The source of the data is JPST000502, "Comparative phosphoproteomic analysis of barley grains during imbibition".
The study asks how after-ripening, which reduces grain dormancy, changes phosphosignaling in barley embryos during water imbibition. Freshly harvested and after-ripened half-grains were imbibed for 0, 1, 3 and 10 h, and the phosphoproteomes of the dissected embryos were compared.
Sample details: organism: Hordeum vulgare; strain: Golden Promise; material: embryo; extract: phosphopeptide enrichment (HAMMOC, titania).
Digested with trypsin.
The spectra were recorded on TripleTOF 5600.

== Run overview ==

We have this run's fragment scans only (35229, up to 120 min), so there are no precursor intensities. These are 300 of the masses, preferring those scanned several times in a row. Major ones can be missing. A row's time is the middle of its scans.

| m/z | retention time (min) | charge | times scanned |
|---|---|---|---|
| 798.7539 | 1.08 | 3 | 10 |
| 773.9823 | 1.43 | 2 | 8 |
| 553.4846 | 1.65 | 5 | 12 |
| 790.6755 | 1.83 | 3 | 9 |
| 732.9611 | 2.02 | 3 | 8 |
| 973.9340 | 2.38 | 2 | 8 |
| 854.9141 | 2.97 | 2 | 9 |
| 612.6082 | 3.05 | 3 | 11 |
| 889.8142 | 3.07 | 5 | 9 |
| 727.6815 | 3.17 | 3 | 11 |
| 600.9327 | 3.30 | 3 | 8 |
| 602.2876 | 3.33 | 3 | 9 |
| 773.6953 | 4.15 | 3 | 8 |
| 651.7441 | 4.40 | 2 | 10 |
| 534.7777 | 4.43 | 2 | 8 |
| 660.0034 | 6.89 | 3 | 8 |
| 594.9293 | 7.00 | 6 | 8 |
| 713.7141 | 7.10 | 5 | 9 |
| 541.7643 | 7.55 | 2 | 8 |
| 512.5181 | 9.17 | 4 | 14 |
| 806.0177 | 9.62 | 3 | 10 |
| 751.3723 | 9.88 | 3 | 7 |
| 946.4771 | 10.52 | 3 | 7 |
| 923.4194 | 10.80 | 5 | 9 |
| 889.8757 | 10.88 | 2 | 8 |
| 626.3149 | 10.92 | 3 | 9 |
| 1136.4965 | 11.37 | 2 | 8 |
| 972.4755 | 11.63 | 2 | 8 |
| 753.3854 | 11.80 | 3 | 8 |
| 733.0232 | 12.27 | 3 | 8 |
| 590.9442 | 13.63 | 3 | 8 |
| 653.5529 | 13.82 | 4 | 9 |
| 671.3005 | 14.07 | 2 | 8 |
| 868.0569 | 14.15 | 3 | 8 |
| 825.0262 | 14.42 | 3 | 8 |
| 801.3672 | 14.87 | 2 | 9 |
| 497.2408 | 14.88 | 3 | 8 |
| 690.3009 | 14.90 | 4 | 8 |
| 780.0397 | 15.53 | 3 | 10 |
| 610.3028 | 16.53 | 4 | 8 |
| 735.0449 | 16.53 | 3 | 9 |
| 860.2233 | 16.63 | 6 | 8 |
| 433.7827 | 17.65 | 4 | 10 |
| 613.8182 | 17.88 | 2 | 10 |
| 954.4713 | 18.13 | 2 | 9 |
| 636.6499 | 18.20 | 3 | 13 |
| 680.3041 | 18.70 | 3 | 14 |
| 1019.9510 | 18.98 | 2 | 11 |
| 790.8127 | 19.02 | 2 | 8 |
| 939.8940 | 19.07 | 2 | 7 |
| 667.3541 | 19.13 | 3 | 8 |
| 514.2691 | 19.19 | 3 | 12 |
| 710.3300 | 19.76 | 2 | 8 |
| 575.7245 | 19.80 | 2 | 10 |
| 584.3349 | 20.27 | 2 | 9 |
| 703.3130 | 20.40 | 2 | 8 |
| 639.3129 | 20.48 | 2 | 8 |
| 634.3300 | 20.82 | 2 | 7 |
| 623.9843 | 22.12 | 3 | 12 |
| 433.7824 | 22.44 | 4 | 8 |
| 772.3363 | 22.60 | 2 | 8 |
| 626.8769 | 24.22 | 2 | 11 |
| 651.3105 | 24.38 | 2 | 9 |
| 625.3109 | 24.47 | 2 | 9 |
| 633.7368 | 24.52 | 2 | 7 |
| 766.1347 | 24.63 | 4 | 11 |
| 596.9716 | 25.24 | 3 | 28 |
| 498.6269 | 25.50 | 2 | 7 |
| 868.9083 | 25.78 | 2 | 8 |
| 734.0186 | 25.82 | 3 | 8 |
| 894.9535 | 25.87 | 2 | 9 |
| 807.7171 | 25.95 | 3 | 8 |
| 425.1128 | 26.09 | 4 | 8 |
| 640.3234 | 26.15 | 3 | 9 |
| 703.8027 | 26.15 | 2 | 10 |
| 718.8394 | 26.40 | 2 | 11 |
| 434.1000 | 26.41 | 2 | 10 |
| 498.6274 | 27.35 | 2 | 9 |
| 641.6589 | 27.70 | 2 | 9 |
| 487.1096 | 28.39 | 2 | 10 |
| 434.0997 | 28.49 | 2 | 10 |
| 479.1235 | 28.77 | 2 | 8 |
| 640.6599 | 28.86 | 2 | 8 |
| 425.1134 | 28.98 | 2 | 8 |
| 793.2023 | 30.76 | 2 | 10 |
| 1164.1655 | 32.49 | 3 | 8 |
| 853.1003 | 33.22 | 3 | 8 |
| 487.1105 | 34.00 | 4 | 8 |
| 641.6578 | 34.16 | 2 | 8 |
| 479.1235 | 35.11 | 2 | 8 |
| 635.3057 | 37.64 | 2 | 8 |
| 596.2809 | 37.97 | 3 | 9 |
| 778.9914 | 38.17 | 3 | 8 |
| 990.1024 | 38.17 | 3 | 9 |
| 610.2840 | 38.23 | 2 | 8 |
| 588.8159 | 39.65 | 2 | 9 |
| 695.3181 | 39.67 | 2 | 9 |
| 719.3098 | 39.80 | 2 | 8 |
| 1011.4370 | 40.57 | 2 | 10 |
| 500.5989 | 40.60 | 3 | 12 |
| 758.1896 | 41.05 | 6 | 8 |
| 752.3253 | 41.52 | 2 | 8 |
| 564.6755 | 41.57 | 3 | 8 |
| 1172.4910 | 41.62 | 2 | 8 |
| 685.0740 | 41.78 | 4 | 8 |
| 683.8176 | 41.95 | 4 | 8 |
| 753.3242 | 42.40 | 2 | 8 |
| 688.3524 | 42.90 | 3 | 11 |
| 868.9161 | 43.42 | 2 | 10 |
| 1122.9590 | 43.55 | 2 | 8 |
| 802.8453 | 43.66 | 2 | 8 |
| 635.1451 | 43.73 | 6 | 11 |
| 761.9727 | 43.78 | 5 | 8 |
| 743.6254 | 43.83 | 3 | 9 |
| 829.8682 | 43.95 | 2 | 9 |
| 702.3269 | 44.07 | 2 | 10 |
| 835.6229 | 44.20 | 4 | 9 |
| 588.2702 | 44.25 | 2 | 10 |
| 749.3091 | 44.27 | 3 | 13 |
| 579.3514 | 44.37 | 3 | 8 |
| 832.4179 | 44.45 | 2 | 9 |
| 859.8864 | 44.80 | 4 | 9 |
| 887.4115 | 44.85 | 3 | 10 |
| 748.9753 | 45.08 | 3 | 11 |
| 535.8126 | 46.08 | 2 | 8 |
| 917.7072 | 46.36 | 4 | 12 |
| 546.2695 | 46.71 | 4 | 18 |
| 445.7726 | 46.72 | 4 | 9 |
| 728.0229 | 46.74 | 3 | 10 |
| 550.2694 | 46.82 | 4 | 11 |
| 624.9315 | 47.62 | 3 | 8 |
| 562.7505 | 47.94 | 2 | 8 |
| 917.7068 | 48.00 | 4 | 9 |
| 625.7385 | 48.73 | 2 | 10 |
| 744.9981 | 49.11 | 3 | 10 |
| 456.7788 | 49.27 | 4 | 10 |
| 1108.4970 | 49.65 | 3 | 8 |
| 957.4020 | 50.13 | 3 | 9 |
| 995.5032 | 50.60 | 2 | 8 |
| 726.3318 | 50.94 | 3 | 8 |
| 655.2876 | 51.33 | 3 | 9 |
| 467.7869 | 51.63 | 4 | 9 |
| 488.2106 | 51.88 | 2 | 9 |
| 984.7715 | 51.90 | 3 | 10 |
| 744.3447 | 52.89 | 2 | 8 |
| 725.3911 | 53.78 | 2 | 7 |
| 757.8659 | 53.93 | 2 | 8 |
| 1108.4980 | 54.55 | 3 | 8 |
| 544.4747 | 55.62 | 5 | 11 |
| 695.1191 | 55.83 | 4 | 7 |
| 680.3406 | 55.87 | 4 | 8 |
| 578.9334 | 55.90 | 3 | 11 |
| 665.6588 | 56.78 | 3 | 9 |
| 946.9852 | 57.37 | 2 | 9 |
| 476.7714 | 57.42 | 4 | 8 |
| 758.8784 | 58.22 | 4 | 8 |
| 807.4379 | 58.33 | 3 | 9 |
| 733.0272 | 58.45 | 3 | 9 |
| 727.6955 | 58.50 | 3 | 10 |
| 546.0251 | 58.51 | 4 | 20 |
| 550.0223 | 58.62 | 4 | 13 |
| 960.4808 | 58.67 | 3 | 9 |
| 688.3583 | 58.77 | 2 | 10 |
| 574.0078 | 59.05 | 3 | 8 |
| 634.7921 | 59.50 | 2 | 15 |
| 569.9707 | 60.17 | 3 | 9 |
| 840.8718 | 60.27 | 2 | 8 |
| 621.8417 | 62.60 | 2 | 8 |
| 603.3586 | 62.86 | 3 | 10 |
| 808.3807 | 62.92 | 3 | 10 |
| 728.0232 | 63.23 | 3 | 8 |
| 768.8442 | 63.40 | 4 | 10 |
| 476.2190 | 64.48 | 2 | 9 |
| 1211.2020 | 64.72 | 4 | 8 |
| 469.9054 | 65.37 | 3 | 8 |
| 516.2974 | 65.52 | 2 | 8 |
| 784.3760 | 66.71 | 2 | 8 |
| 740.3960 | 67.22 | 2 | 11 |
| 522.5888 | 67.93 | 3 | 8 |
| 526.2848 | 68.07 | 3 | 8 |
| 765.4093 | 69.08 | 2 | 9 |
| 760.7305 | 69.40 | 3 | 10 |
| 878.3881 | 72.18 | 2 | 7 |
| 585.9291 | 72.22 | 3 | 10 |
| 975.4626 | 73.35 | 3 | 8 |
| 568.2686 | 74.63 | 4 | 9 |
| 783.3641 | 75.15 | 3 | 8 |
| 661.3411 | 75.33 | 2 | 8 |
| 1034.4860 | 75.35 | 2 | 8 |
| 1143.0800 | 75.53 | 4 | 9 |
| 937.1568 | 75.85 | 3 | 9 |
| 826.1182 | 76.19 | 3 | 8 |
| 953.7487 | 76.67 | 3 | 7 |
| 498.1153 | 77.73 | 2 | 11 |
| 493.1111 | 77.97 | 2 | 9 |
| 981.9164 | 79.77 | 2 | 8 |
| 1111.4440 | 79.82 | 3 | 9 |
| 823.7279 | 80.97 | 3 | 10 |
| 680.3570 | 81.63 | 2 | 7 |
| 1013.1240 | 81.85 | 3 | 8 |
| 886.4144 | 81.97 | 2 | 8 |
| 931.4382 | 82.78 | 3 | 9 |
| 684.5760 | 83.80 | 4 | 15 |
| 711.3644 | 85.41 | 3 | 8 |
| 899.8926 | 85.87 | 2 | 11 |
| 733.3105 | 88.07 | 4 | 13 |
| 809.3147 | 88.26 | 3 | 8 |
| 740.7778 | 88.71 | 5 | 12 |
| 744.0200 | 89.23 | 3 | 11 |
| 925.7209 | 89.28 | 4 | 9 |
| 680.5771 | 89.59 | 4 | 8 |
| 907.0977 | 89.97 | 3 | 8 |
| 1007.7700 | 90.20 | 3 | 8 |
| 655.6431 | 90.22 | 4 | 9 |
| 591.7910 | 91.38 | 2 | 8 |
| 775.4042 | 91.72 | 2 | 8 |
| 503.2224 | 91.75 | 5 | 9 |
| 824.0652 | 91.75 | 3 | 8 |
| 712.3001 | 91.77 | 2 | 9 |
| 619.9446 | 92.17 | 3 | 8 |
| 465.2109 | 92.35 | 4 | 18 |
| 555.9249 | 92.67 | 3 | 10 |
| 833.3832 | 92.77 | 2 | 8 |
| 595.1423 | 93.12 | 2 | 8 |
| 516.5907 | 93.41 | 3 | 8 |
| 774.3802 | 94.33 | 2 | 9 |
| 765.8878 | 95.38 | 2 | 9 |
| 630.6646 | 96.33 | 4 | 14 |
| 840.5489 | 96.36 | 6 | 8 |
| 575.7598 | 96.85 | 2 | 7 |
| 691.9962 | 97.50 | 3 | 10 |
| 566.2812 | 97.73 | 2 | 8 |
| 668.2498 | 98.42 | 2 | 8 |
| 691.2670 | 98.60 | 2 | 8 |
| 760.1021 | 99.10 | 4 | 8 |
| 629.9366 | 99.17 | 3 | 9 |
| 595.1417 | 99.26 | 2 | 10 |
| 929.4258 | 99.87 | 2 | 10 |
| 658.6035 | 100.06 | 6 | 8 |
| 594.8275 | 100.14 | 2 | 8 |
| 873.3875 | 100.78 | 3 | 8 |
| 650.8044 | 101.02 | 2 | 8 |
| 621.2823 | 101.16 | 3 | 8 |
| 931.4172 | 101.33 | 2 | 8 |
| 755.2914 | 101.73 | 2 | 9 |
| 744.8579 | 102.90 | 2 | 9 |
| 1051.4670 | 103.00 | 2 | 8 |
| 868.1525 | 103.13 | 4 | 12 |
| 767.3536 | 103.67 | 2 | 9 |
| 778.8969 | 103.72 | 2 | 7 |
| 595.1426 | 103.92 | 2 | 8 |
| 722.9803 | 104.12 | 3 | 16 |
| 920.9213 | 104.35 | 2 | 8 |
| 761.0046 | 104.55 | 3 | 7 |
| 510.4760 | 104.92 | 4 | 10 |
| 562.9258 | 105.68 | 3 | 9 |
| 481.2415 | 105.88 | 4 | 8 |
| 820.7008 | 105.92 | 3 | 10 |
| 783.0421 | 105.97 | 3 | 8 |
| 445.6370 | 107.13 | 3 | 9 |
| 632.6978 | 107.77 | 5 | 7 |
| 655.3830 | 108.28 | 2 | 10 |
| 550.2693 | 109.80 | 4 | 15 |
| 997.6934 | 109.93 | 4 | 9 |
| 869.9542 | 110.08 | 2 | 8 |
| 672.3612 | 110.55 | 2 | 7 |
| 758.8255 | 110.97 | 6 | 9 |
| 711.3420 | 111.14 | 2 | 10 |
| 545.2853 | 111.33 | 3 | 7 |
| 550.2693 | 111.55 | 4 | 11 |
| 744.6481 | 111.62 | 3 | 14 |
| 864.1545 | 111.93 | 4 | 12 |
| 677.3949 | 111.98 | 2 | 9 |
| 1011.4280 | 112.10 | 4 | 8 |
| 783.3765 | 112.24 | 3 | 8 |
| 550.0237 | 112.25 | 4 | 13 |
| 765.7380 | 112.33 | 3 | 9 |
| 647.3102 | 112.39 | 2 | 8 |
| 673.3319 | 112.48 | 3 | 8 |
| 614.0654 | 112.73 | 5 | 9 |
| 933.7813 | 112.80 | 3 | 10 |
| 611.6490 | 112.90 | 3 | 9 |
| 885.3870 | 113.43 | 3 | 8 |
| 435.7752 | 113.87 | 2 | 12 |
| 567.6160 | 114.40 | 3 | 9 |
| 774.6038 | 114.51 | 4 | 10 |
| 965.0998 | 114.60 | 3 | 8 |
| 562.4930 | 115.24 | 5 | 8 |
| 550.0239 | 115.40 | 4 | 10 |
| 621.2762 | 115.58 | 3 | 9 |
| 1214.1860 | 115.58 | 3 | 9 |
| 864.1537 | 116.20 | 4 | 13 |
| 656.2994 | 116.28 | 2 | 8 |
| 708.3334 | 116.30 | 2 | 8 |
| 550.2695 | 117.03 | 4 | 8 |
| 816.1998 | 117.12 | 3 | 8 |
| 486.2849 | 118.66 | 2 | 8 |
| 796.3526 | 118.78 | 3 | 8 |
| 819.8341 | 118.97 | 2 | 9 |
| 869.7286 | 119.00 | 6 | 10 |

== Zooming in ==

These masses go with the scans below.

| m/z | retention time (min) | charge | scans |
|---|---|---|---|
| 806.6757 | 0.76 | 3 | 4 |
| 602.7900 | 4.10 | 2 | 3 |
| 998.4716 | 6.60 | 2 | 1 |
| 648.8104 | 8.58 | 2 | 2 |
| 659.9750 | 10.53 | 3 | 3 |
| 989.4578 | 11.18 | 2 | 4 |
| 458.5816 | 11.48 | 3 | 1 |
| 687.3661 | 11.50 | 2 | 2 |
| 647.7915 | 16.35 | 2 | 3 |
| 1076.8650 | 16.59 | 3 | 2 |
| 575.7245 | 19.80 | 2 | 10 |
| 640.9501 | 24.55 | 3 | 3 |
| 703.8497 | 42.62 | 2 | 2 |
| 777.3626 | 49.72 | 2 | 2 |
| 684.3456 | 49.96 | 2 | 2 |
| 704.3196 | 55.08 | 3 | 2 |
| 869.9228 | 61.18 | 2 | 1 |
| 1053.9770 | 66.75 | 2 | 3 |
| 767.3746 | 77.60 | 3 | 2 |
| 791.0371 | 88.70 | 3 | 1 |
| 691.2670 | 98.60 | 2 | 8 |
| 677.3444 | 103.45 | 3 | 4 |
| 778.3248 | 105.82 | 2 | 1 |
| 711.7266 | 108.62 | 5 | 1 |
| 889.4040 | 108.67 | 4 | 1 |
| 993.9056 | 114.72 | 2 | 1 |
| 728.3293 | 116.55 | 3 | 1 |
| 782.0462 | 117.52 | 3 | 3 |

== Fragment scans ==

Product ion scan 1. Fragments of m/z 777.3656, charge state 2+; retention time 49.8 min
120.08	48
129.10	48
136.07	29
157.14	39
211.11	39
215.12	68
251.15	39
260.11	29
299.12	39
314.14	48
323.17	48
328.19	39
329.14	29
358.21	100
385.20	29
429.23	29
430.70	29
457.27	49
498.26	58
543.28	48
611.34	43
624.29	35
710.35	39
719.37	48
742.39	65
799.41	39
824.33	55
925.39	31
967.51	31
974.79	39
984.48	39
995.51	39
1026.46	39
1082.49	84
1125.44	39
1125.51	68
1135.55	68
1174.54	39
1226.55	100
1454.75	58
Explained peaks: 358.21 = y3 +PNK; 543.28 = y5 +AN; 824.33 = y7 +S[+79.9663]N; 925.39 = y8 +T; 1125.51 = y10 +SL; 1226.55 = y11 +T; 328.19 = b3 +[+42.0106]-ATL; 429.23 = b4 +T; 1082.49 = b10; 498.26 = b5-H2O; 611.34 = b6-H2O; 799.41 = b8-H3PO4; 984.48 = b10-H3PO4
Suggested sequence: [+42.0106]-ATLTSLTS[+79.9663]NANPNK
Confidence in the match: 65%
Other candidates: [+42.0106]-ATLTSLT[+79.9663]SNANPNK (confidence 25%); [+42.0106]-ATLTS[+79.9663]LTSNANPNK (confidence 10%)
Localization is not certain.

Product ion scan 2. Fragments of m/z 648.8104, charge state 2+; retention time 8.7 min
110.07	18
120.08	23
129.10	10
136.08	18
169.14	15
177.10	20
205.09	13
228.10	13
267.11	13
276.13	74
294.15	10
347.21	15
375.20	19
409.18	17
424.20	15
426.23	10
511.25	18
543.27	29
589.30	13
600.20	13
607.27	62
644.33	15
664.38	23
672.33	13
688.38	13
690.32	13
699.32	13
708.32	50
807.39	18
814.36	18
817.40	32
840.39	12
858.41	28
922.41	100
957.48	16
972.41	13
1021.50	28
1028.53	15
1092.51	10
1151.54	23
Explained peaks: 294.15 = y2 +M[+15.9949]K; 409.18 = y3 +D; 607.27 = y5 +PT; 708.32 = y6 +T; 807.39 = y7 +V; 922.41 = y8 +D; 1021.50 = y9 +V; 511.25 = y9 2+; 1092.51 = y10 +A; 205.09 = b2 +GF; 276.13 = b3 +A; 375.20 = b4 +V; 589.30 = b6 +DV; 129.10 = y1-H2O; 543.27 = y5-CH4SO; 644.33 = y6-CH4SO; 690.32 = y6-H2O; 858.41 = y8-CH4SO; 957.48 = y9-CH4SO; 1028.53 = y10-CH4SO; 672.33 = b7-H2O; 177.10 = a2; 347.21 = a4; 120.08 = immonium F
Suggested sequence: GFAVDVTPTDM[+15.9949]K
Confidence in the match: 99%

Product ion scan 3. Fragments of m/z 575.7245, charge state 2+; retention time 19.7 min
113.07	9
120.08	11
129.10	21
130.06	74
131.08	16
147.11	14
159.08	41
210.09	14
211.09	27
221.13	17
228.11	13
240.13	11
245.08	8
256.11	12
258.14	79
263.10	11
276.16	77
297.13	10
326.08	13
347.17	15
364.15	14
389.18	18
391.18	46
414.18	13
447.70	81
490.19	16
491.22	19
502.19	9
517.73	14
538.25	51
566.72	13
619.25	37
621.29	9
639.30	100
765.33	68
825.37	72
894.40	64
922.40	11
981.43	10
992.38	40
Explained peaks: 147.11 = y1 +K; 276.16 = y2 +E; 391.18 = y3 +D; 538.25 = y4 +F; 639.30 = y5 +T; 825.37 = y6 +W; 992.38 = y7 +S[+79.9663]; 326.08 = b3 +ASS[+79.9663]; 129.10 = y1-H2O; 258.14 = y2-H2O; 621.29 = y5-H2O; 894.40 = y7-H3PO4; 447.70 = y7-H3PO4 2+; 981.43 = y8-H3PO4; 491.22 = y8-H3PO4 2+; 414.18 = b4-H3PO4; 131.08 = a2; 566.72 = prec-H2O 2+; 245.08 = internal DE; 263.10 = internal FD; 364.15 = internal TFD; 120.08 = immonium F
Suggested sequence: ASS[+79.9663]WTFDEK
Confidence in the match: 98%

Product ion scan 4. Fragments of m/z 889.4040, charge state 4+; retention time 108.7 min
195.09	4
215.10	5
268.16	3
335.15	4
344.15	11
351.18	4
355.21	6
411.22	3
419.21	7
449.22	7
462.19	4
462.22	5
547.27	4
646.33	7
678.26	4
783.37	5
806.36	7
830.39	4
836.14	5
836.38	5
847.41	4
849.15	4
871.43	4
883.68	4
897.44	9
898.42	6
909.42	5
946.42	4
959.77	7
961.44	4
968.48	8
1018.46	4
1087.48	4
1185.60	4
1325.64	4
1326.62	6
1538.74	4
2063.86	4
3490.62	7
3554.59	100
Explained peaks: 419.21 = y3 +PM[+15.9949]R; 547.27 = y4 +Q; 961.44 = y8; 215.10 = b2 +VD; 344.15 = b3 +E; 897.44 = y8-CH4SO; 968.48 = y9-CH4SO
Suggested sequence: VDEYGNPVAGHGVGTGM[+15.9949]GTHGGVGTGAAAGGHYQPM[+15.9949]R
Confidence in the match: 60%
Other candidates: something unlisted (confidence 40%)

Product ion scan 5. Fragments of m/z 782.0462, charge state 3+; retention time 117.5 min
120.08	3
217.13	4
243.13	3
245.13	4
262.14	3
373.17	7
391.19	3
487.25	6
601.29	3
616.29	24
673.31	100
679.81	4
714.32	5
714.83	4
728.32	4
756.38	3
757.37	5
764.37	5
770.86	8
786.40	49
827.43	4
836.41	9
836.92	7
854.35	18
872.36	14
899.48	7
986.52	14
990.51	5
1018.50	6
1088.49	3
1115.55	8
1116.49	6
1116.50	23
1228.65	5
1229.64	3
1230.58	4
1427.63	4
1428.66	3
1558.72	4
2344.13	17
Explained peaks: 262.14 = y2 +DK; 391.19 = y3 +E; 616.29 = y5 +PQ; 673.31 = y6 +G; 786.40 = y7 +L; 899.48 = y8 +L; 986.52 = y9 +S; 1115.55 = y10 +E; 1228.65 = y11 +I; 728.32 = b5; 872.36 = b7 +GS; 1116.49 = b9 +PF; 679.81 = b11 2+ +IE; 1558.72 = b13 +SL; 836.41 = b14 2+ +L; 373.17 = y3-H2O; 854.35 = b7-H2O; 1018.50 = b9-H3PO4; 1427.63 = b12-H2O; 714.32 = b12-H2O 2+; 770.86 = b13-H2O 2+; 1088.49 = a9; 245.13 = internal PF; 120.08 = immonium F
Suggested sequence: IRS[+79.9663]YQGSPFIESLLGPQEDK
Confidence in the match: 50%
Other candidates: IRSY[+79.9663]QGSPFIESLLGPQEDK (confidence 45%)
Localization is not certain.

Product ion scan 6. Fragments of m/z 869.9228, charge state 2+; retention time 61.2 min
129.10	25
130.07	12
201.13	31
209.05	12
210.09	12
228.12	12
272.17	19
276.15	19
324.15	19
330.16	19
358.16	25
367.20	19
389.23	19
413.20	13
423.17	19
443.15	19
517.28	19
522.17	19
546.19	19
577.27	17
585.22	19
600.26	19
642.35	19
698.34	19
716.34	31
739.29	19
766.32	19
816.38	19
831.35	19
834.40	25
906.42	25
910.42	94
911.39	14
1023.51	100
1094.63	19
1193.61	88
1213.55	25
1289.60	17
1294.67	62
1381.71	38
Explained peaks: 276.15 = y2 +EK; 389.23 = y3 +L; 910.42 = y7; 1023.51 = y8 +I; 1193.61 = y10 +GL; 1294.67 = y11 +T; 1381.71 = y12 +S; 358.16 = b3 +LDE; 716.34 = b7; 698.34 = b7-H2O; 201.13 = a2; 330.16 = a3
Suggested sequence: LDESTGLIDYDQLEK
Confidence in the match: 99%

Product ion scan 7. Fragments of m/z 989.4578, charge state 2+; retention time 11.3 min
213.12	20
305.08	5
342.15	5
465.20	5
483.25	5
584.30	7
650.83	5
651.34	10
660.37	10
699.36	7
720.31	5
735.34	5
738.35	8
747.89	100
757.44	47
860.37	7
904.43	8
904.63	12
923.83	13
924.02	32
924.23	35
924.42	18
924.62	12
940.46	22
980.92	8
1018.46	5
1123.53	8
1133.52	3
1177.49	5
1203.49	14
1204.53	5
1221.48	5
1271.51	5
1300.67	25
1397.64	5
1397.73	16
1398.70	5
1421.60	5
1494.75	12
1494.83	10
Explained peaks: 660.37 = y6; 757.44 = y7 +P; 1300.67 = y12; 650.83 = y12 2+; 1397.73 = y13 +P; 699.36 = y13 2+; 1494.75 = y14 +P; 747.89 = y14 2+; 1221.48 = b11; 1203.49 = b11-H2O; 940.46 = prec-H3PO4 2+
Suggested sequence: S[+79.9663]QTSPPPPDYAPPPPPPR
Confidence in the match: 60%
Other candidates: SQTS[+79.9663]PPPPDYAPPPPPPR (confidence 20%); something unlisted (confidence 20%)
Localization is not certain.

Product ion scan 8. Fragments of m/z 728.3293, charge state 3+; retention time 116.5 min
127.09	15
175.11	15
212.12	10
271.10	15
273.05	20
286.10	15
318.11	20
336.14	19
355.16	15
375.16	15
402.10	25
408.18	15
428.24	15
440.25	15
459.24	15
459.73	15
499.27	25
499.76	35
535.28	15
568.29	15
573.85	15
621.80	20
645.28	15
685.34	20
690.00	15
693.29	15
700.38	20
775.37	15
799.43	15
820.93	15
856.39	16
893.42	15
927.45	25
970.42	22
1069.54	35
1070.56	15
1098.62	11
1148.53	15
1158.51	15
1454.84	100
Explained peaks: 273.05 = y2 +S[+79.9663]S; 402.10 = y3 +E; 499.27 = b5; 799.43 = b8 +QTA; 927.45 = b9 +Q; 499.76 = b10 2+ +A; 1069.54 = b11 +A; 535.28 = b11 2+; 685.34 = b14 2+ +AQT; 645.28 = y7-H3PO4
Suggested sequence: RAAEAQTAQAAAQTAQAAAES[+79.9663]S
Confidence in the match: 75%
Other candidates: RAAEAQTAQAAAQTAQAAAESS[+79.9663] (confidence 15%); something unlisted (confidence 10%)
Localization is not certain.

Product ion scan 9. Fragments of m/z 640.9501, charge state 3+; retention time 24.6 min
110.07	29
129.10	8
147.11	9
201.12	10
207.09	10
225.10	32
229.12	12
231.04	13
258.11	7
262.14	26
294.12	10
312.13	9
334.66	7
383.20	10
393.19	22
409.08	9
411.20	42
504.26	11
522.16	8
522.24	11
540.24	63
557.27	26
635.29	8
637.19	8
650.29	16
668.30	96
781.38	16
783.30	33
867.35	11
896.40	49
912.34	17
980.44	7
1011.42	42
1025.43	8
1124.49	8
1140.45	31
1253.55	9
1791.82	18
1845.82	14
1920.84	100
Explained peaks: 147.11 = y1 +K; 262.14 = y2 +D; 504.26 = y4 +EI; 912.34 = y5 +C[+305.0682]; 1025.43 = y6 +I; 1140.45 = y7 +D; 1253.55 = y8 +I; 225.10 = b2 +HS; 312.13 = b3 +S; 411.20 = b4 +V; 540.24 = b5 +E; 668.30 = b6 +Q; 334.66 = b6 2+; 781.38 = b7 +I; 896.40 = b8 +D; 129.10 = y1-H2O; 207.09 = b2-H2O; 294.12 = b3-H2O; 393.19 = b4-H2O; 522.24 = b5-H2O; 650.29 = b6-H2O; 383.20 = a4; 1920.84 = prec; 201.12 = internal VE-CO; 229.12 = internal VE; 258.11 = internal EQ; 637.19 = internal DIC[+305.0682]; 110.07 = immonium H
Suggested sequence: HSSVEQIDIC[+305.0682]EIDK
Confidence in the match: 90%

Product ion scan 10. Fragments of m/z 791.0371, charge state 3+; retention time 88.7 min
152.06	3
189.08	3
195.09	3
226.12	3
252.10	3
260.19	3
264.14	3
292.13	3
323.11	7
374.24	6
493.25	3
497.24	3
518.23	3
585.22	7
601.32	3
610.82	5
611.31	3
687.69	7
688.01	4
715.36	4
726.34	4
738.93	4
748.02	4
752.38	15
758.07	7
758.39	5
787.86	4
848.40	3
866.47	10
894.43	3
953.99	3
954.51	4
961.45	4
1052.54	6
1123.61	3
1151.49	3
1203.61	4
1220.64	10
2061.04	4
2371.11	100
Explained peaks: 260.19 = y2 +LK; 374.24 = y3 +N; 1052.54 = y11; 1123.61 = y12 +A; 1220.64 = y13 +P; 610.82 = y13 2+; 738.93 = y15 2+ +KK; 953.99 = y19 2+; 2061.04 = y21 +PG; 748.02 = y22 3+ +T[+79.9663]; 1203.61 = y13-NH3; 758.39 = prec-H3PO4 3+
Suggested sequence: [+42.0106]-ST[+79.9663]PGGEEDKKPAGEGGGAHINLK
Confidence in the match: 55%
Other candidates: [+42.0106]-S[+79.9663]TPGGEEDKKPAGEGGGAHINLK (confidence 35%)
Localization is not certain.

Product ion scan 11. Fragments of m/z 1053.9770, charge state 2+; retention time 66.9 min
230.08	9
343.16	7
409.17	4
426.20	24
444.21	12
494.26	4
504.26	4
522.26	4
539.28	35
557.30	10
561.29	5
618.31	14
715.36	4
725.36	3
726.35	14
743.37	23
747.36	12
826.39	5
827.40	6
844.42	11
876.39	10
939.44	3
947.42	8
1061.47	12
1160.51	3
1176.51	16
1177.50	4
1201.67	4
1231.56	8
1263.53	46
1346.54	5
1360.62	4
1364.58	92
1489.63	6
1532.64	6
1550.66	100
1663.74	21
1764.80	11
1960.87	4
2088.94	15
Explained peaks: 504.26 = y4; 561.29 = y5 +G; 618.31 = y6 +G; 747.36 = y7 +E; 876.39 = y8 +E; 947.42 = y9 +A; 1061.47 = y10 +N; 1176.51 = y11 +D; 1263.53 = y12 +S; 1364.58 = y13 +T; 1550.66 = y14 +W; 1663.74 = y15 +L; 1764.80 = y16 +T; 939.44 = y17 2+ +L; 230.08 = b2 +DN; 343.16 = b3 +L; 444.21 = b4 +T; 557.30 = b5 +L; 743.37 = b6 +W; 844.42 = b7 +T; 1160.51 = b10 +SDN; 1231.56 = b11 +A; 1360.62 = b12 +E; 1489.63 = b13 +E; 1960.87 = b18; 1532.64 = y14-H2O; 426.20 = b4-H2O; 539.28 = b5-H2O; 725.36 = b6-H2O; 726.35 = b6-NH3; 827.40 = b7-NH3
Suggested sequence: DNLTLWTSDNAEEGGDEIK
Confidence in the match: 99%

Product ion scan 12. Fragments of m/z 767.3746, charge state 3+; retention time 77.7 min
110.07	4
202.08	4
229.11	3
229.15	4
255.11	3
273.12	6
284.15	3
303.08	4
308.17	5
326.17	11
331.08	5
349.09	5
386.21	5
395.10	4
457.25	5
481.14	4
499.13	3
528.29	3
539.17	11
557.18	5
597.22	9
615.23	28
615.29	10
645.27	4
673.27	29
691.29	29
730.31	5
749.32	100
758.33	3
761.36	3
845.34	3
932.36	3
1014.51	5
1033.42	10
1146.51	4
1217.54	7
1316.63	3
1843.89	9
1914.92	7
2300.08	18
Explained peaks: 615.29 = y5; 730.31 = y6 +N[+0.9840]; 845.34 = y7 +D; 932.36 = y8 +S; 1033.42 = y9 +T; 1146.51 = y10 +L; 1217.54 = y11 +A; 1316.63 = y12 +V; 1843.89 = y19; 1914.92 = y20 +A; 1014.51 = y21 2+ +L; 202.08 = b2 +NS; 273.12 = b3 +A; 386.21 = b4 +L; 255.11 = b3-H2O; 110.07 = immonium H
Suggested sequence: NSALAGAVTGAAVALTSDN[+0.9840]SSHER
Confidence in the match: 98%

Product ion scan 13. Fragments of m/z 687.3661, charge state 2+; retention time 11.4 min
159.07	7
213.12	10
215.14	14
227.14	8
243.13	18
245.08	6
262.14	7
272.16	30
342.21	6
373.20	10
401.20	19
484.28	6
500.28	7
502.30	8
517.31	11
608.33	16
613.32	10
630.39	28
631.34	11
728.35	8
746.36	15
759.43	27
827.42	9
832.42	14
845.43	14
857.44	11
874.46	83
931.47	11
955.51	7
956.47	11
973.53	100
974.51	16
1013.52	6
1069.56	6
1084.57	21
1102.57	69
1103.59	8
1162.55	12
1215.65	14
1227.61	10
Explained peaks: 262.14 = y2 +DK; 517.31 = y4 +RV; 630.39 = y5 +I; 759.43 = y6 +E; 874.46 = y7 +D; 973.53 = y8 +V; 1102.57 = y9 +E; 1215.65 = y10 +L; 608.33 = y10 2+; 159.07 = b2 +SA; 272.16 = b3 +L; 401.20 = b4 +E; 500.28 = b5 +V; 1013.52 = b9; 1227.61 = b11 +VD; 955.51 = y8-H2O; 1084.57 = y9-H2O; 373.20 = a4; 215.14 = internal LE-CO; 243.13 = internal LE; 245.08 = internal DE; 484.28 = internal IRVD
Suggested sequence: SALEVDEIRVDK
Confidence in the match: 99%

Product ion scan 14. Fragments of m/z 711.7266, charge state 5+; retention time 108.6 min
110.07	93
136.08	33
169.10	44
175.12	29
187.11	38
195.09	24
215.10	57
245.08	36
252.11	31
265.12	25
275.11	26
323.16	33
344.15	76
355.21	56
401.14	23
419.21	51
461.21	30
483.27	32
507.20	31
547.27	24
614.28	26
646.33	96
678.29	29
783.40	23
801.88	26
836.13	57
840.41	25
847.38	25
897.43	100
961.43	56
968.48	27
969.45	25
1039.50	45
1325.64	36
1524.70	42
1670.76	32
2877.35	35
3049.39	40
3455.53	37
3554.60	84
Explained peaks: 175.12 = y1 +R; 419.21 = y3 +PM[+15.9949]; 547.27 = y4 +Q; 847.38 = y6 +HY; 961.43 = y8 +GG; 801.88 = y17 2+; 614.28 = y19 3+ +TH; 2877.35 = y31; 1524.70 = y33 2+ +GN; 1670.76 = y35 2+ +EY; 3455.53 = y36 +D; 215.10 = b2 +VD; 344.15 = b3 +E; 507.20 = b4 +Y; 355.21 = y3-CH4SO; 483.27 = y4-CH4SO; 646.33 = y5-CH4SO; 783.40 = y6-CH4SO; 840.41 = y7-CH4SO; 897.43 = y8-CH4SO; 968.48 = y9-CH4SO; 1039.50 = y10-CH4SO; 1325.64 = y14-CH4SO; 187.11 = a2; 3554.60 = prec; 195.09 = internal GH; 245.08 = internal DE; 252.11 = internal GHG; 110.07 = immonium H; 136.08 = immonium Y
Suggested sequence: VDEYGNPVAGHGVGTGM[+15.9949]GTHGGVGTGAAAGGHYQPM[+15.9949]R
Confidence in the match: 90%

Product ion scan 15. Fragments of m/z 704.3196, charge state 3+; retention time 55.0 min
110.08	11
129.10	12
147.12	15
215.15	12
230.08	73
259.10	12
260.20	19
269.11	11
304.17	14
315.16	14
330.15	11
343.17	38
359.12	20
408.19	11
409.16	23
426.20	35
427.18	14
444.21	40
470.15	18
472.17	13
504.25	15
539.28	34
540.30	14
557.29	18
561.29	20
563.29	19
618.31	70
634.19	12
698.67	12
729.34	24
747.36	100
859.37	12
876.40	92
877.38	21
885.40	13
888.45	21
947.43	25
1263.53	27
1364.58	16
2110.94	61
Relative to scan 11, this peptide measures about 4.00 Da heavier. The peaks in common include scan 11's b3, b4, b5, y5, y6, y8, y9 and y12. Shifted by that mass: scan 11's b6 to 747.36.
Explained peaks: 147.12 = y1 +K; 260.20 = y2 +I; 561.29 = y5 +GDE; 618.31 = y6 +G; 876.40 = y8 +EE; 947.43 = y9 +A; 1263.53 = y12 +SDN; 230.08 = b2 +DN; 343.17 = b3 +L; 444.21 = b4 +T; 557.29 = b5 +L; 747.36 = b6 +W[+3.9949]; 1364.58 = b12; 129.10 = y1-H2O; 729.34 = y7-H2O; 859.37 = y8-NH3; 426.20 = b4-H2O; 427.18 = b4-NH3; 539.28 = b5-H2O; 315.16 = a3; 2110.94 = prec; 359.12 = internal EGGD
Suggested sequence: DNLTLW[+3.9949]TSDNAEEGGDEIK
Confidence in the match: 90%

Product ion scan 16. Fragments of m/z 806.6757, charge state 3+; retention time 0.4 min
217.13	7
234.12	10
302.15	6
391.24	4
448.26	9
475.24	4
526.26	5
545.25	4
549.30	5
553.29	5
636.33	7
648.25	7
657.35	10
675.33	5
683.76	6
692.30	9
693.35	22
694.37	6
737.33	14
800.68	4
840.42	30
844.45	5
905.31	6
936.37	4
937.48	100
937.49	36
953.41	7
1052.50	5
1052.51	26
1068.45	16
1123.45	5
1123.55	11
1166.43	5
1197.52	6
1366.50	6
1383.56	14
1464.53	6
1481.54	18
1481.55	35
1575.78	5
Explained peaks: 391.24 = y3 +PFK; 448.26 = y4 +G; 549.30 = y5 +T; 636.33 = y6 +S; 693.35 = y7 +G; 840.42 = y8 +F; 937.48 = y9 +P; 1052.51 = y10 +D; 1123.55 = y11 +A; 475.24 = b4; 737.33 = b6 +FD; 1166.43 = b9 +S[+79.9663]FD; 648.25 = b10 2+ +E; 1366.50 = b11 +A; 683.76 = b11 2+; 1481.54 = b12 +D; 675.33 = y7-H2O; 953.41 = b8-H3PO4; 1068.45 = b9-H3PO4; 1197.52 = b10-H3PO4; 1383.56 = b12-H3PO4; 1464.53 = b12-NH3; 234.12 = a2; 800.68 = prec-H2O 3+; 302.15 = internal PFG
Suggested sequence: NFGRFDS[+79.9663]FDEADPFGSTGPFK
Confidence in the match: 99%

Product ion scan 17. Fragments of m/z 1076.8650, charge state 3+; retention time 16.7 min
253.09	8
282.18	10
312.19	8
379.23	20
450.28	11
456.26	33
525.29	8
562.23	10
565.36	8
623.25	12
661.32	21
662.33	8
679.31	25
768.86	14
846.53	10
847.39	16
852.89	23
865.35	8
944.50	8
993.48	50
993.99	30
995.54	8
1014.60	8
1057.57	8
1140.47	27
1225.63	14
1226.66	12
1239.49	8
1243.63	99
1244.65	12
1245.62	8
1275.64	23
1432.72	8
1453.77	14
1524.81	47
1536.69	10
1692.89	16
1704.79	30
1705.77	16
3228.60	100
Explained peaks: 456.26 = y4; 623.25 = y5 +S[+79.9663]; 865.35 = y7 +QN; 1140.47 = y10 +GM[+15.9949]A; 1536.69 = y14; 768.86 = y14 2+; 1704.79 = y16 +PA; 852.89 = y16 2+; 993.48 = y19 2+ +PLA; 1275.64 = y25 2+; 679.31 = b6; 847.39 = b8 +PA; 1243.63 = b12; 1453.77 = b14 +PL; 1524.81 = b15 +A; 1692.89 = b17 +PA; 944.50 = y19-H3PO4 2+; 1226.66 = y25-H3PO4 2+; 562.23 = b5-H2O; 1225.63 = b12-H2O; 282.18 = internal API; 379.23 = internal PAPI
Suggested sequence: M[+15.9949]TPSFVPAPISVPLAPAPISVGM[+15.9949]AQNS[+79.9663]PPSR
Confidence in the match: 90%

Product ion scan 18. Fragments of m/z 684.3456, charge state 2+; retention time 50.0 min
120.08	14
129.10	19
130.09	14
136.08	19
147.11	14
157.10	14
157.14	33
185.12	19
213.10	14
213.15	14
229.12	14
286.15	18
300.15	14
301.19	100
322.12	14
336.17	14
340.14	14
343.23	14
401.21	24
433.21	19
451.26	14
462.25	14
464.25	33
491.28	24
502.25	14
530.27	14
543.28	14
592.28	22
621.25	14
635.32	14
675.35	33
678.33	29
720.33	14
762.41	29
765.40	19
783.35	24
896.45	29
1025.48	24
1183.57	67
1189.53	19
Explained peaks: 147.11 = y1 +K; 301.19 = y3 +PG; 464.25 = y4 +Y; 896.45 = y7 +IEW[+3.9949]; 1025.48 = y8 +E; 1183.57 = y10 +GT; 592.28 = y10 2+; 185.12 = b2 +AI; 129.10 = y1-H2O; 130.09 = y1-NH3
Suggested sequence: AIGTEIEW[+3.9949]YPGK
Confidence in the match: 90%

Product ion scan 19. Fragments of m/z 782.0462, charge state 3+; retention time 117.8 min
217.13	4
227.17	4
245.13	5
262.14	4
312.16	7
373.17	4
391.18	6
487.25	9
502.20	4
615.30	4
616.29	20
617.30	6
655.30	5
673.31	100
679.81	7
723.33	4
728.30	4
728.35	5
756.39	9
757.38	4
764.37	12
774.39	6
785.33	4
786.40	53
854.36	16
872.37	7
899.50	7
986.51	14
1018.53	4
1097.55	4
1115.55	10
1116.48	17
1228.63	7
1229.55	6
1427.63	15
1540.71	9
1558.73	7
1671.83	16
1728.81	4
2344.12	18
Explained peaks: 262.14 = y2 +DK; 391.18 = y3 +E; 616.29 = y5 +PQ; 673.31 = y6 +G; 786.40 = y7 +L; 899.50 = y8 +L; 986.51 = y9 +S; 1115.55 = y10 +E; 1228.63 = y11 +I; 785.33 = b6; 872.37 = b7 +S; 1116.48 = b9 +PF; 1229.55 = b10 +I; 615.30 = b10 2+; 679.81 = b11 2+ +E; 723.33 = b12 2+ +S; 1558.73 = b13 +L; 1671.83 = b14 +L; 1728.81 = b15 +G; 373.17 = y3-H2O; 502.20 = y4-NH3; 655.30 = y6-H2O; 1097.55 = y10-H2O; 774.39 = b7-H3PO4; 854.36 = b7-H2O; 1018.53 = b9-H3PO4; 1427.63 = b12-H2O; 1540.71 = b13-H2O; 2344.12 = prec; 227.17 = internal LL; 487.25 = internal PFIE
Suggested sequence: IRS[+79.9663]YQGSPFIESLLGPQEDK
Confidence in the match: 70%
Other candidates: IRSY[+79.9663]QGSPFIESLLGPQEDK (confidence 20%); IRSYQGS[+79.9663]PFIESLLGPQEDK (confidence 10%)
Localization is not certain.

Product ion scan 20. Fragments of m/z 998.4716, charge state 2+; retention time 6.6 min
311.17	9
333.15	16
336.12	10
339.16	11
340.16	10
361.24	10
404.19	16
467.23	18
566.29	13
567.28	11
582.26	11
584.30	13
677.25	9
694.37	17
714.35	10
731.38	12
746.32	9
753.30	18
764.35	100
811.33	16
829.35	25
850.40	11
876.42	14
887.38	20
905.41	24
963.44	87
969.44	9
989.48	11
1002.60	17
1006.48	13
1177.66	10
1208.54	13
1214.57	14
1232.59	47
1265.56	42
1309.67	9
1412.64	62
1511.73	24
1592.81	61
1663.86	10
Explained peaks: 764.35 = y6; 1006.48 = y8 +EI; 1208.54 = y9 +W[+15.9949]; 1265.56 = y10 +G; 1412.64 = y11 +F; 1511.73 = y12 +V; 584.30 = b5; 731.38 = b6 +F; 1232.59 = b10; 746.32 = y6-H2O; 339.16 = b3-H2O; 340.16 = b3-NH3; 467.23 = b4-H2O; 566.29 = b5-H2O; 567.28 = b5-NH3; 714.35 = b6-NH3; 1214.57 = b10-H2O; 989.48 = prec-H2O 2+
Suggested sequence: ENIQVFGW[+15.9949]EIPEEDFK
Confidence in the match: 40%
Other candidates: something unlisted (confidence 60%)

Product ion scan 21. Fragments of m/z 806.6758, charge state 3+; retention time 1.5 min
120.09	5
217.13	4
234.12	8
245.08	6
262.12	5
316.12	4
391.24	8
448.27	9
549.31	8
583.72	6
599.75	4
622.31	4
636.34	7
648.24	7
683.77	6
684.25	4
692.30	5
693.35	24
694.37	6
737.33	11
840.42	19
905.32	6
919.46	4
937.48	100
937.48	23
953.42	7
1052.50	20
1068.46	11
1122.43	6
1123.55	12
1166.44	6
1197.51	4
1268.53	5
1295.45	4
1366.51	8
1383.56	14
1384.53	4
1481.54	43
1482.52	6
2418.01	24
The same precursor as scan 16. Shared peaks include that scan's y3, y5, y6, y7, y8, y9, y10 and y11.
Explained peaks: 391.24 = y3 +PFK; 549.31 = y5 +TG; 636.34 = y6 +S; 693.35 = y7 +G; 840.42 = y8 +F; 937.48 = y9 +P; 1052.50 = y10 +D; 1123.55 = y11 +A; 262.12 = b2 +NF; 622.31 = b5 +GRF; 737.33 = b6 +D; 1166.44 = b9 +S[+79.9663]FD; 583.72 = b9 2+; 1295.45 = b10 +E; 648.24 = b10 2+; 1366.51 = b11 +A; 683.77 = b11 2+; 1481.54 = b12 +D; 919.46 = y9-H2O; 953.42 = b8-H3PO4; 1068.46 = b9-H3PO4; 1197.51 = b10-H3PO4; 1268.53 = b11-H3PO4; 1383.56 = b12-H3PO4; 692.30 = b12-H3PO4 2+; 234.12 = a2; 2418.01 = prec; 245.08 = internal DE
Suggested sequence: NFGRFDS[+79.9663]FDEADPFGSTGPFK
Confidence in the match: 99%

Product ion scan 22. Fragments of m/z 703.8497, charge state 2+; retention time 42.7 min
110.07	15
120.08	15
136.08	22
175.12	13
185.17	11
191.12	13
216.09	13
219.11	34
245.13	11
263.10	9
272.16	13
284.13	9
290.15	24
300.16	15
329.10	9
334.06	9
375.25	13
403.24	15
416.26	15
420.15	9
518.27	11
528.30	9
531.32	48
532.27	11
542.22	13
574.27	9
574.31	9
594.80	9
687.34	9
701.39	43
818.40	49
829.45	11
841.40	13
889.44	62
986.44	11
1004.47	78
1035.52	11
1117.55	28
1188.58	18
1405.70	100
Explained peaks: 175.12 = y1 +R; 531.32 = y5; 818.40 = y8 +N[+0.9840]GD; 889.44 = y9 +A; 1004.47 = y10 +D; 1117.55 = y11 +L; 1188.58 = y12 +A; 594.80 = y12 2+; 219.11 = b2 +FA; 290.15 = b3 +A; 403.24 = b4 +L; 518.27 = b5 +D; 986.44 = y10-H2O; 191.12 = a2; 300.16 = internal ALD
Suggested sequence: FAALDAN[+0.9840]GDGVLSR
Confidence in the match: 85%
Other candidates: something unlisted (confidence 15%)

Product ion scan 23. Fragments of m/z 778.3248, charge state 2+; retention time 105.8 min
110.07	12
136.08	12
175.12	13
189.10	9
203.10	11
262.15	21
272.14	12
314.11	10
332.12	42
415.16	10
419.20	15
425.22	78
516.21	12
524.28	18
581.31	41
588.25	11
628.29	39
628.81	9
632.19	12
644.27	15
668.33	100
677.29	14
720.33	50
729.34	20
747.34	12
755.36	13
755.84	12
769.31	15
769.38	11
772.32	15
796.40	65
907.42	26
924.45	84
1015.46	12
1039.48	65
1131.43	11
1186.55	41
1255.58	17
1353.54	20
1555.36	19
Explained peaks: 175.12 = y1 +R; 262.15 = y2 +S; 425.22 = y3 +Y; 524.28 = y4 +V; 581.31 = y5 +G; 668.33 = y6 +S; 796.40 = y7 +Q; 924.45 = y8 +Q; 1039.48 = y9 +D; 1186.55 = y10 +F; 1353.54 = y11 +S[+79.9663]; 203.10 = b2 +TT; 632.19 = b5 +S[+79.9663]FD; 1131.43 = b10; 907.42 = y8-NH3; 1255.58 = y11-H3PO4; 628.29 = y11-H3PO4 2+; 419.20 = b4-H3PO4; 729.34 = prec-H3PO4 2+; 769.31 = prec-H2O 2+
Suggested sequence: TTS[+79.9663]FDQQSGVYSR
Confidence in the match: 99%

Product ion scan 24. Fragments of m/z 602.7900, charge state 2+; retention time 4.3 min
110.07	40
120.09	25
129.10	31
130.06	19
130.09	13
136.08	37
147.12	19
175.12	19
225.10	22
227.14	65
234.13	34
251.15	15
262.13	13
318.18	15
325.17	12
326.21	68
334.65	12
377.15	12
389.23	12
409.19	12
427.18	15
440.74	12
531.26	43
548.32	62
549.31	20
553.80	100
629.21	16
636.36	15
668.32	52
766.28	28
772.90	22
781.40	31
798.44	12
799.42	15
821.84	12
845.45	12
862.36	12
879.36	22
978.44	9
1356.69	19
Explained peaks: 147.12 = y1 +K; 318.18 = y3 +GN; 766.28 = y7; 879.36 = y8 +L; 978.44 = y9 +V; 227.14 = b2 +[+42.0106]-AL; 326.21 = b3 +V; 129.10 = y1-H2O; 130.09 = y1-NH3; 531.26 = y6-H3PO4; 668.32 = y7-H3PO4; 334.65 = y7-H3PO4 2+; 781.40 = y8-H3PO4; 862.36 = y8-NH3; 440.74 = y9-H3PO4 2+; 553.80 = prec-H3PO4 2+; 251.15 = internal LH; 110.07 = immonium H
Suggested sequence: [+42.0106]-ALVLHS[+79.9663]GSGNK
Confidence in the match: 65%
Other candidates: [+42.0106]-ALVLHSGS[+79.9663]GNK (confidence 35%)
Localization is not certain.

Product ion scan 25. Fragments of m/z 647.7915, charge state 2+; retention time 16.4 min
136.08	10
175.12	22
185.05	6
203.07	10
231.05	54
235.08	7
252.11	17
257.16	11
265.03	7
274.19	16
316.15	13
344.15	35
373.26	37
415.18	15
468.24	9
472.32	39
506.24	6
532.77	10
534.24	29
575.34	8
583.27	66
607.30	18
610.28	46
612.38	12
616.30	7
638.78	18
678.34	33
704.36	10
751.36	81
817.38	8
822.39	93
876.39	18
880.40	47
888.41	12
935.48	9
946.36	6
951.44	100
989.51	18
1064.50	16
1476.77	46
Explained peaks: 175.12 = y1 +R; 274.19 = y2 +V; 373.26 = y3 +V; 472.32 = y4 +V; 880.40 = y5 +C[+305.0682]; 951.44 = y6 +A; 1064.50 = y7 +I; 532.77 = y7 2+; 344.15 = b3 +DDI; 415.18 = b4 +A; 257.16 = y2-NH3; 203.07 = a2; 316.15 = a3; 638.78 = prec-H2O 2+
Suggested sequence: DDIAC[+305.0682]VVVR
Confidence in the match: 45%
Other candidates: DDLAC[+305.0682]VVVR (confidence 45%)
The sequence fits with Ile and with Leu.

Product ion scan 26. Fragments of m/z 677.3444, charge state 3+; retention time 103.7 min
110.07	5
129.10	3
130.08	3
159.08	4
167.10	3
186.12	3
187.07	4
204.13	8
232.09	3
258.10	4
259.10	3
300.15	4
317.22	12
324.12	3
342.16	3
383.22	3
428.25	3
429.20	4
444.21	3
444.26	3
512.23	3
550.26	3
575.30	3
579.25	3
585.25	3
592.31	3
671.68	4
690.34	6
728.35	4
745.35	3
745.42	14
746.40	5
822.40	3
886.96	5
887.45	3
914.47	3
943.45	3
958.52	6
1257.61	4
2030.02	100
Explained peaks: 204.13 = y2 +GK; 317.22 = y3 +I; 575.30 = y5 +EE; 745.42 = y7 +GL; 958.52 = y10 +GGV; 886.96 = y17 2+; 187.07 = b2 +DA; 258.10 = b3 +A; 444.21 = b8 2+; 728.35 = b15 2+; 129.10 = y1-H2O; 186.12 = y2-H2O; 428.25 = y4-H2O; 585.25 = b12-NH3 2+; 159.08 = a2; 671.68 = prec-NH3 3+; 300.15 = internal GLE; 429.20 = internal GLEE
Suggested sequence: DAASKREEGQGGVGLEEIGK
Confidence in the match: 90%

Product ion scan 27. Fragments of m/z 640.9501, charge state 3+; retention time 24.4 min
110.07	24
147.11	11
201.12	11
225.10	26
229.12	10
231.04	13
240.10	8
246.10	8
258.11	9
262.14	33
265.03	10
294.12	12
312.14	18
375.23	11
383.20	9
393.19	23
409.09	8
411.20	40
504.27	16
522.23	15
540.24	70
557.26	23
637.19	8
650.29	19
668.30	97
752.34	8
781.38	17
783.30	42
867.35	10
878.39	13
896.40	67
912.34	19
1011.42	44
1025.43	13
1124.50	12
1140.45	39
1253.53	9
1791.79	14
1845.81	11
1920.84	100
The same precursor as scan 9 and at about the same time. The peaks in common include scan 9's b8, y1, y2, y4, y5, y6, y7 and y8.
Explained peaks: 147.11 = y1 +K; 262.14 = y2 +D; 375.23 = y3 +I; 504.27 = y4 +E; 912.34 = y5 +C[+305.0682]; 1025.43 = y6 +I; 1140.45 = y7 +D; 1253.53 = y8 +I; 225.10 = b2 +HS; 411.20 = b4 +SV; 540.24 = b5 +E; 668.30 = b6 +Q; 781.38 = b7 +I; 896.40 = b8 +D; 294.12 = b3-H2O; 393.19 = b4-H2O; 522.23 = b5-H2O; 650.29 = b6-H2O; 878.39 = b8-H2O; 383.20 = a4; 1920.84 = prec; 201.12 = internal VE-CO; 229.12 = internal VE; 240.10 = internal EQ-H2O; 258.11 = internal EQ; 637.19 = internal DIC[+305.0682]; 110.07 = immonium H
Suggested sequence: HSSVEQIDIC[+305.0682]EIDK
Confidence in the match: 90%

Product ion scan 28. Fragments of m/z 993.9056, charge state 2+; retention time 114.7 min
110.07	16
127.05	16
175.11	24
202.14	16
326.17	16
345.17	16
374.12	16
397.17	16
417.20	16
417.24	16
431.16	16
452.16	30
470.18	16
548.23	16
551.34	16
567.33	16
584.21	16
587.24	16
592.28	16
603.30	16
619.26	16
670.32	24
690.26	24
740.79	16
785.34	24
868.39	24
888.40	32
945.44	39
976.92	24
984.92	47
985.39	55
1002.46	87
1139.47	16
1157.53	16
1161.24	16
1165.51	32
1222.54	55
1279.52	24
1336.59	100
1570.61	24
Explained peaks: 603.30 = y5; 888.40 = y10; 945.44 = y11 +G; 1002.46 = y12 +G; 1165.51 = y13 +Y; 1222.54 = y14 +G; 1336.59 = y16 +GG; 1570.61 = b20; 690.26 = b9-H2O; 984.92 = prec-H2O 2+; 985.39 = prec-NH3 2+
Suggested sequence: GGDGSGGYGGGYGGGGGGGWGGQR
Confidence in the match: 90%

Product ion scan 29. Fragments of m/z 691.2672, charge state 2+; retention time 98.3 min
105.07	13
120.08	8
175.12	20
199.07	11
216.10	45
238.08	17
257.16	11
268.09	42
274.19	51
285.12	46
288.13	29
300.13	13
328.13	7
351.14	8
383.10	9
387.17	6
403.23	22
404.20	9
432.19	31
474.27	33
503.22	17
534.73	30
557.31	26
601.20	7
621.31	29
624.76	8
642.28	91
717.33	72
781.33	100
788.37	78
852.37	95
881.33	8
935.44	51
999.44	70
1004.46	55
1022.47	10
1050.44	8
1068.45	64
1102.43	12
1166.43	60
Explained peaks: 175.12 = y1 +R; 274.19 = y2 +V; 403.23 = y3 +E; 474.27 = y4 +A; 621.31 = y5 +M[+15.9949]; 781.33 = y6 +C[+57.0215]; 852.37 = y7 +A; 999.44 = y8 +F; 1166.43 = y9 +S[+79.9663]; 216.10 = b2 +SQ; 383.10 = b3 +S[+79.9663]; 601.20 = b5 +FA; 257.16 = y2-NH3; 557.31 = y5-CH4SO; 717.33 = y6-CH4SO; 788.37 = y7-CH4SO; 935.44 = y8-CH4SO; 1068.45 = y9-H3PO4; 534.73 = y9-H3PO4 2+; 199.07 = b2-NH3; 285.12 = b3-H3PO4; 432.19 = b4-H3PO4; 503.22 = b5-H3PO4; 881.33 = b8-H3PO4; 642.28 = prec-H3PO4 2+; 120.08 = immonium F
Suggested sequence: SQS[+79.9663]FAC[+57.0215]M[+15.9949]AEVR
Confidence in the match: 98%

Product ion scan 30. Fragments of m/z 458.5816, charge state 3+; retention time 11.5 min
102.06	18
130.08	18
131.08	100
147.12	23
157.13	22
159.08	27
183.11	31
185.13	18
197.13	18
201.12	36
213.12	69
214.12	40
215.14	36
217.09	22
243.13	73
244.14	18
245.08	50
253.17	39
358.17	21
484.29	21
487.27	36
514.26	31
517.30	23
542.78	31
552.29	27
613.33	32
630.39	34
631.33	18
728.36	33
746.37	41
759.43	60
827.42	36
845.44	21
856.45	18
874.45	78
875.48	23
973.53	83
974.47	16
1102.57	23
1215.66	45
The same neutral mass as scan 13, in a different charge state and at about the same time. Shared peaks include scan 13's y4, y5, y6, y7, y8, y9 and y10.
Explained peaks: 517.30 = y4; 630.39 = y5 +I; 759.43 = y6 +E; 874.45 = y7 +D; 973.53 = y8 +V; 487.27 = y8 2+; 1102.57 = y9 +E; 1215.66 = y10 +L; 130.08 = y1-NH3; 856.45 = y7-H2O; 542.78 = y9-H2O 2+; 131.08 = a2; 484.29 = internal IRVD; 514.26 = internal DEIR
Suggested sequence: SALEVDEIRVDK
Confidence in the match: 99%

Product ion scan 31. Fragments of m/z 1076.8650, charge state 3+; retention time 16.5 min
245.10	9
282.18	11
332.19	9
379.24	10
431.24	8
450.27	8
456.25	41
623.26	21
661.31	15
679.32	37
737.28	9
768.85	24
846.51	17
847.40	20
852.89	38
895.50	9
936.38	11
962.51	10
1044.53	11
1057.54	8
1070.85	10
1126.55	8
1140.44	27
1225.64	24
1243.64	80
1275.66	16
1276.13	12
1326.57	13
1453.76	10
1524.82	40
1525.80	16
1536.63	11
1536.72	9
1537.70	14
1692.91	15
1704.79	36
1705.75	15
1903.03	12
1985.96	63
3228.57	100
Same precursor as scan 17 and at about the same time. Shared peaks include scan 17's b17, y4, y5, y10, y14 2+, y16, y16 2+ and y25 2+.
Explained peaks: 456.25 = y4; 623.26 = y5 +S[+79.9663]; 737.28 = y6 +N; 936.38 = y8 +AQ; 1140.44 = y10 +GM[+15.9949]; 1326.57 = y12 +SV; 768.85 = y14 2+ +PI; 1704.79 = y16 +PA; 852.89 = y16 2+; 1985.96 = y19 +PLA; 1275.66 = y25 2+; 679.32 = b6; 847.40 = b8 +PA; 1057.54 = b10 +PI; 1243.64 = b12 +SV; 1453.76 = b14 +PL; 1524.82 = b15 +A; 1692.91 = b17 +PA; 1903.03 = b19 +PI; 661.31 = b6-H2O; 1126.55 = b11-H2O; 1225.64 = b12-H2O; 1070.85 = prec-H2O 3+; 3228.57 = prec; 450.27 = internal PLAPA
Suggested sequence: M[+15.9949]TPSFVPAPISVPLAPAPISVGM[+15.9949]AQNS[+79.9663]PPSR
Confidence in the match: 90%

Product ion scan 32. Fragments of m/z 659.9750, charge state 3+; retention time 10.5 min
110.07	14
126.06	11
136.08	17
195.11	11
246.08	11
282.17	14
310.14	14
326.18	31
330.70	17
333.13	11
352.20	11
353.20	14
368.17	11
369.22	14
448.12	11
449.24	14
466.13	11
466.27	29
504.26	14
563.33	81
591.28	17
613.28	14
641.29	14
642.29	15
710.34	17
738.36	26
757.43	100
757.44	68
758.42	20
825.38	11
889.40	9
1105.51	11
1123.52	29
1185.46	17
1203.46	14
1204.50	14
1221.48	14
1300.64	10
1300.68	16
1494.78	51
Explained peaks: 369.22 = y3 +PPR; 466.27 = y4 +P; 563.33 = y5 +P; 282.17 = y5 2+; 330.70 = y6 2+ +P; 757.44 = y7 +P; 1300.68 = y12; 1494.78 = y14 +PP; 1221.48 = b11; 352.20 = y3-NH3; 466.13 = b4-H2O; 889.40 = b9-H3PO4; 1123.52 = b11-H3PO4; 1203.46 = b11-H2O; 310.14 = internal PPD; 641.29 = internal PPPDYA; 136.08 = immonium Y
Suggested sequence: S[+79.9663]QTSPPPPDYAPPPPPPR
Confidence in the match: 60%
Other candidates: SQTS[+79.9663]PPPPDYAPPPPPPR (confidence 25%); something unlisted (confidence 15%)
Localization is not certain.

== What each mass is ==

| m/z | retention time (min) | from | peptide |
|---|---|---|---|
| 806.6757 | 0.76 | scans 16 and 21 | NFGRFDS[+79.9663]FDEADPFGSTGPFK |
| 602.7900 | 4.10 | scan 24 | [+42.0106]-ALVLHS[+79.9663]GSGNK (site uncertain) |
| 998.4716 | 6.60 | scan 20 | ENIQVFGW[+15.9949]EIPEEDFK (only a guess) |
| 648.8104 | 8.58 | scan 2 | GFAVDVTPTDM[+15.9949]K |
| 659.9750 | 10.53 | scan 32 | S[+79.9663]QTSPPPPDYAPPPPPPR (site uncertain) |
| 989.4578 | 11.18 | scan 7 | S[+79.9663]QTSPPPPDYAPPPPPPR (site uncertain) |
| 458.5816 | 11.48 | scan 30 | SALEVDEIRVDK |
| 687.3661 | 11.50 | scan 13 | SALEVDEIRVDK |
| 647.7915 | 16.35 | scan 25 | DDIAC[+305.0682]VVVR (I or L uncertain) |
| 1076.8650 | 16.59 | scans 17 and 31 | M[+15.9949]TPSFVPAPISVPLAPAPISVGM[+15.9949]AQNS[+79.9663]PPSR |
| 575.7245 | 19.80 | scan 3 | ASS[+79.9663]WTFDEK |
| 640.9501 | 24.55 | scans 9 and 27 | HSSVEQIDIC[+305.0682]EIDK |
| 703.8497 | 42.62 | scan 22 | FAALDAN[+0.9840]GDGVLSR |
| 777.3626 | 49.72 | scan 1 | [+42.0106]-ATLTSLTS[+79.9663]NANPNK (site uncertain) |
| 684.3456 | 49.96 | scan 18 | AIGTEIEW[+3.9949]YPGK |
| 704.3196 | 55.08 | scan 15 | DNLTLW[+3.9949]TSDNAEEGGDEIK |
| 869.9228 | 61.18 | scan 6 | LDESTGLIDYDQLEK |
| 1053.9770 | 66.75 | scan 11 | DNLTLWTSDNAEEGGDEIK |
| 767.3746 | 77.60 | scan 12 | NSALAGAVTGAAVALTSDN[+0.9840]SSHER |
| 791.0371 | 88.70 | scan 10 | [+42.0106]-ST[+79.9663]PGGEEDKKPAGEGGGAHINLK (site uncertain) |
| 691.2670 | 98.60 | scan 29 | SQS[+79.9663]FAC[+57.0215]M[+15.9949]AEVR |
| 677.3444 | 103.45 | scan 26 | DAASKREEGQGGVGLEEIGK |
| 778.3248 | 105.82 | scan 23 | TTS[+79.9663]FDQQSGVYSR |
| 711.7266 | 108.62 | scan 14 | VDEYGNPVAGHGVGTGM[+15.9949]GTHGGVGTGAAAGGHYQPM[+15.9949]R |
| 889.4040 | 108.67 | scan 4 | VDEYGNPVAGHGVGTGM[+15.9949]GTHGGVGTGAAAGGHYQPM[+15.9949]R (uncertain) |
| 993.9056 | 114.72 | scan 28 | GGDGSGGYGGGYGGGGGGGWGGQR |
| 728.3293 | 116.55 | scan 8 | RAAEAQTAQAAAQTAQAAAES[+79.9663]S (site uncertain) |
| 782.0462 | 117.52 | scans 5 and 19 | IRS[+79.9663]YQGSPFIESLLGPQEDK (site uncertain) |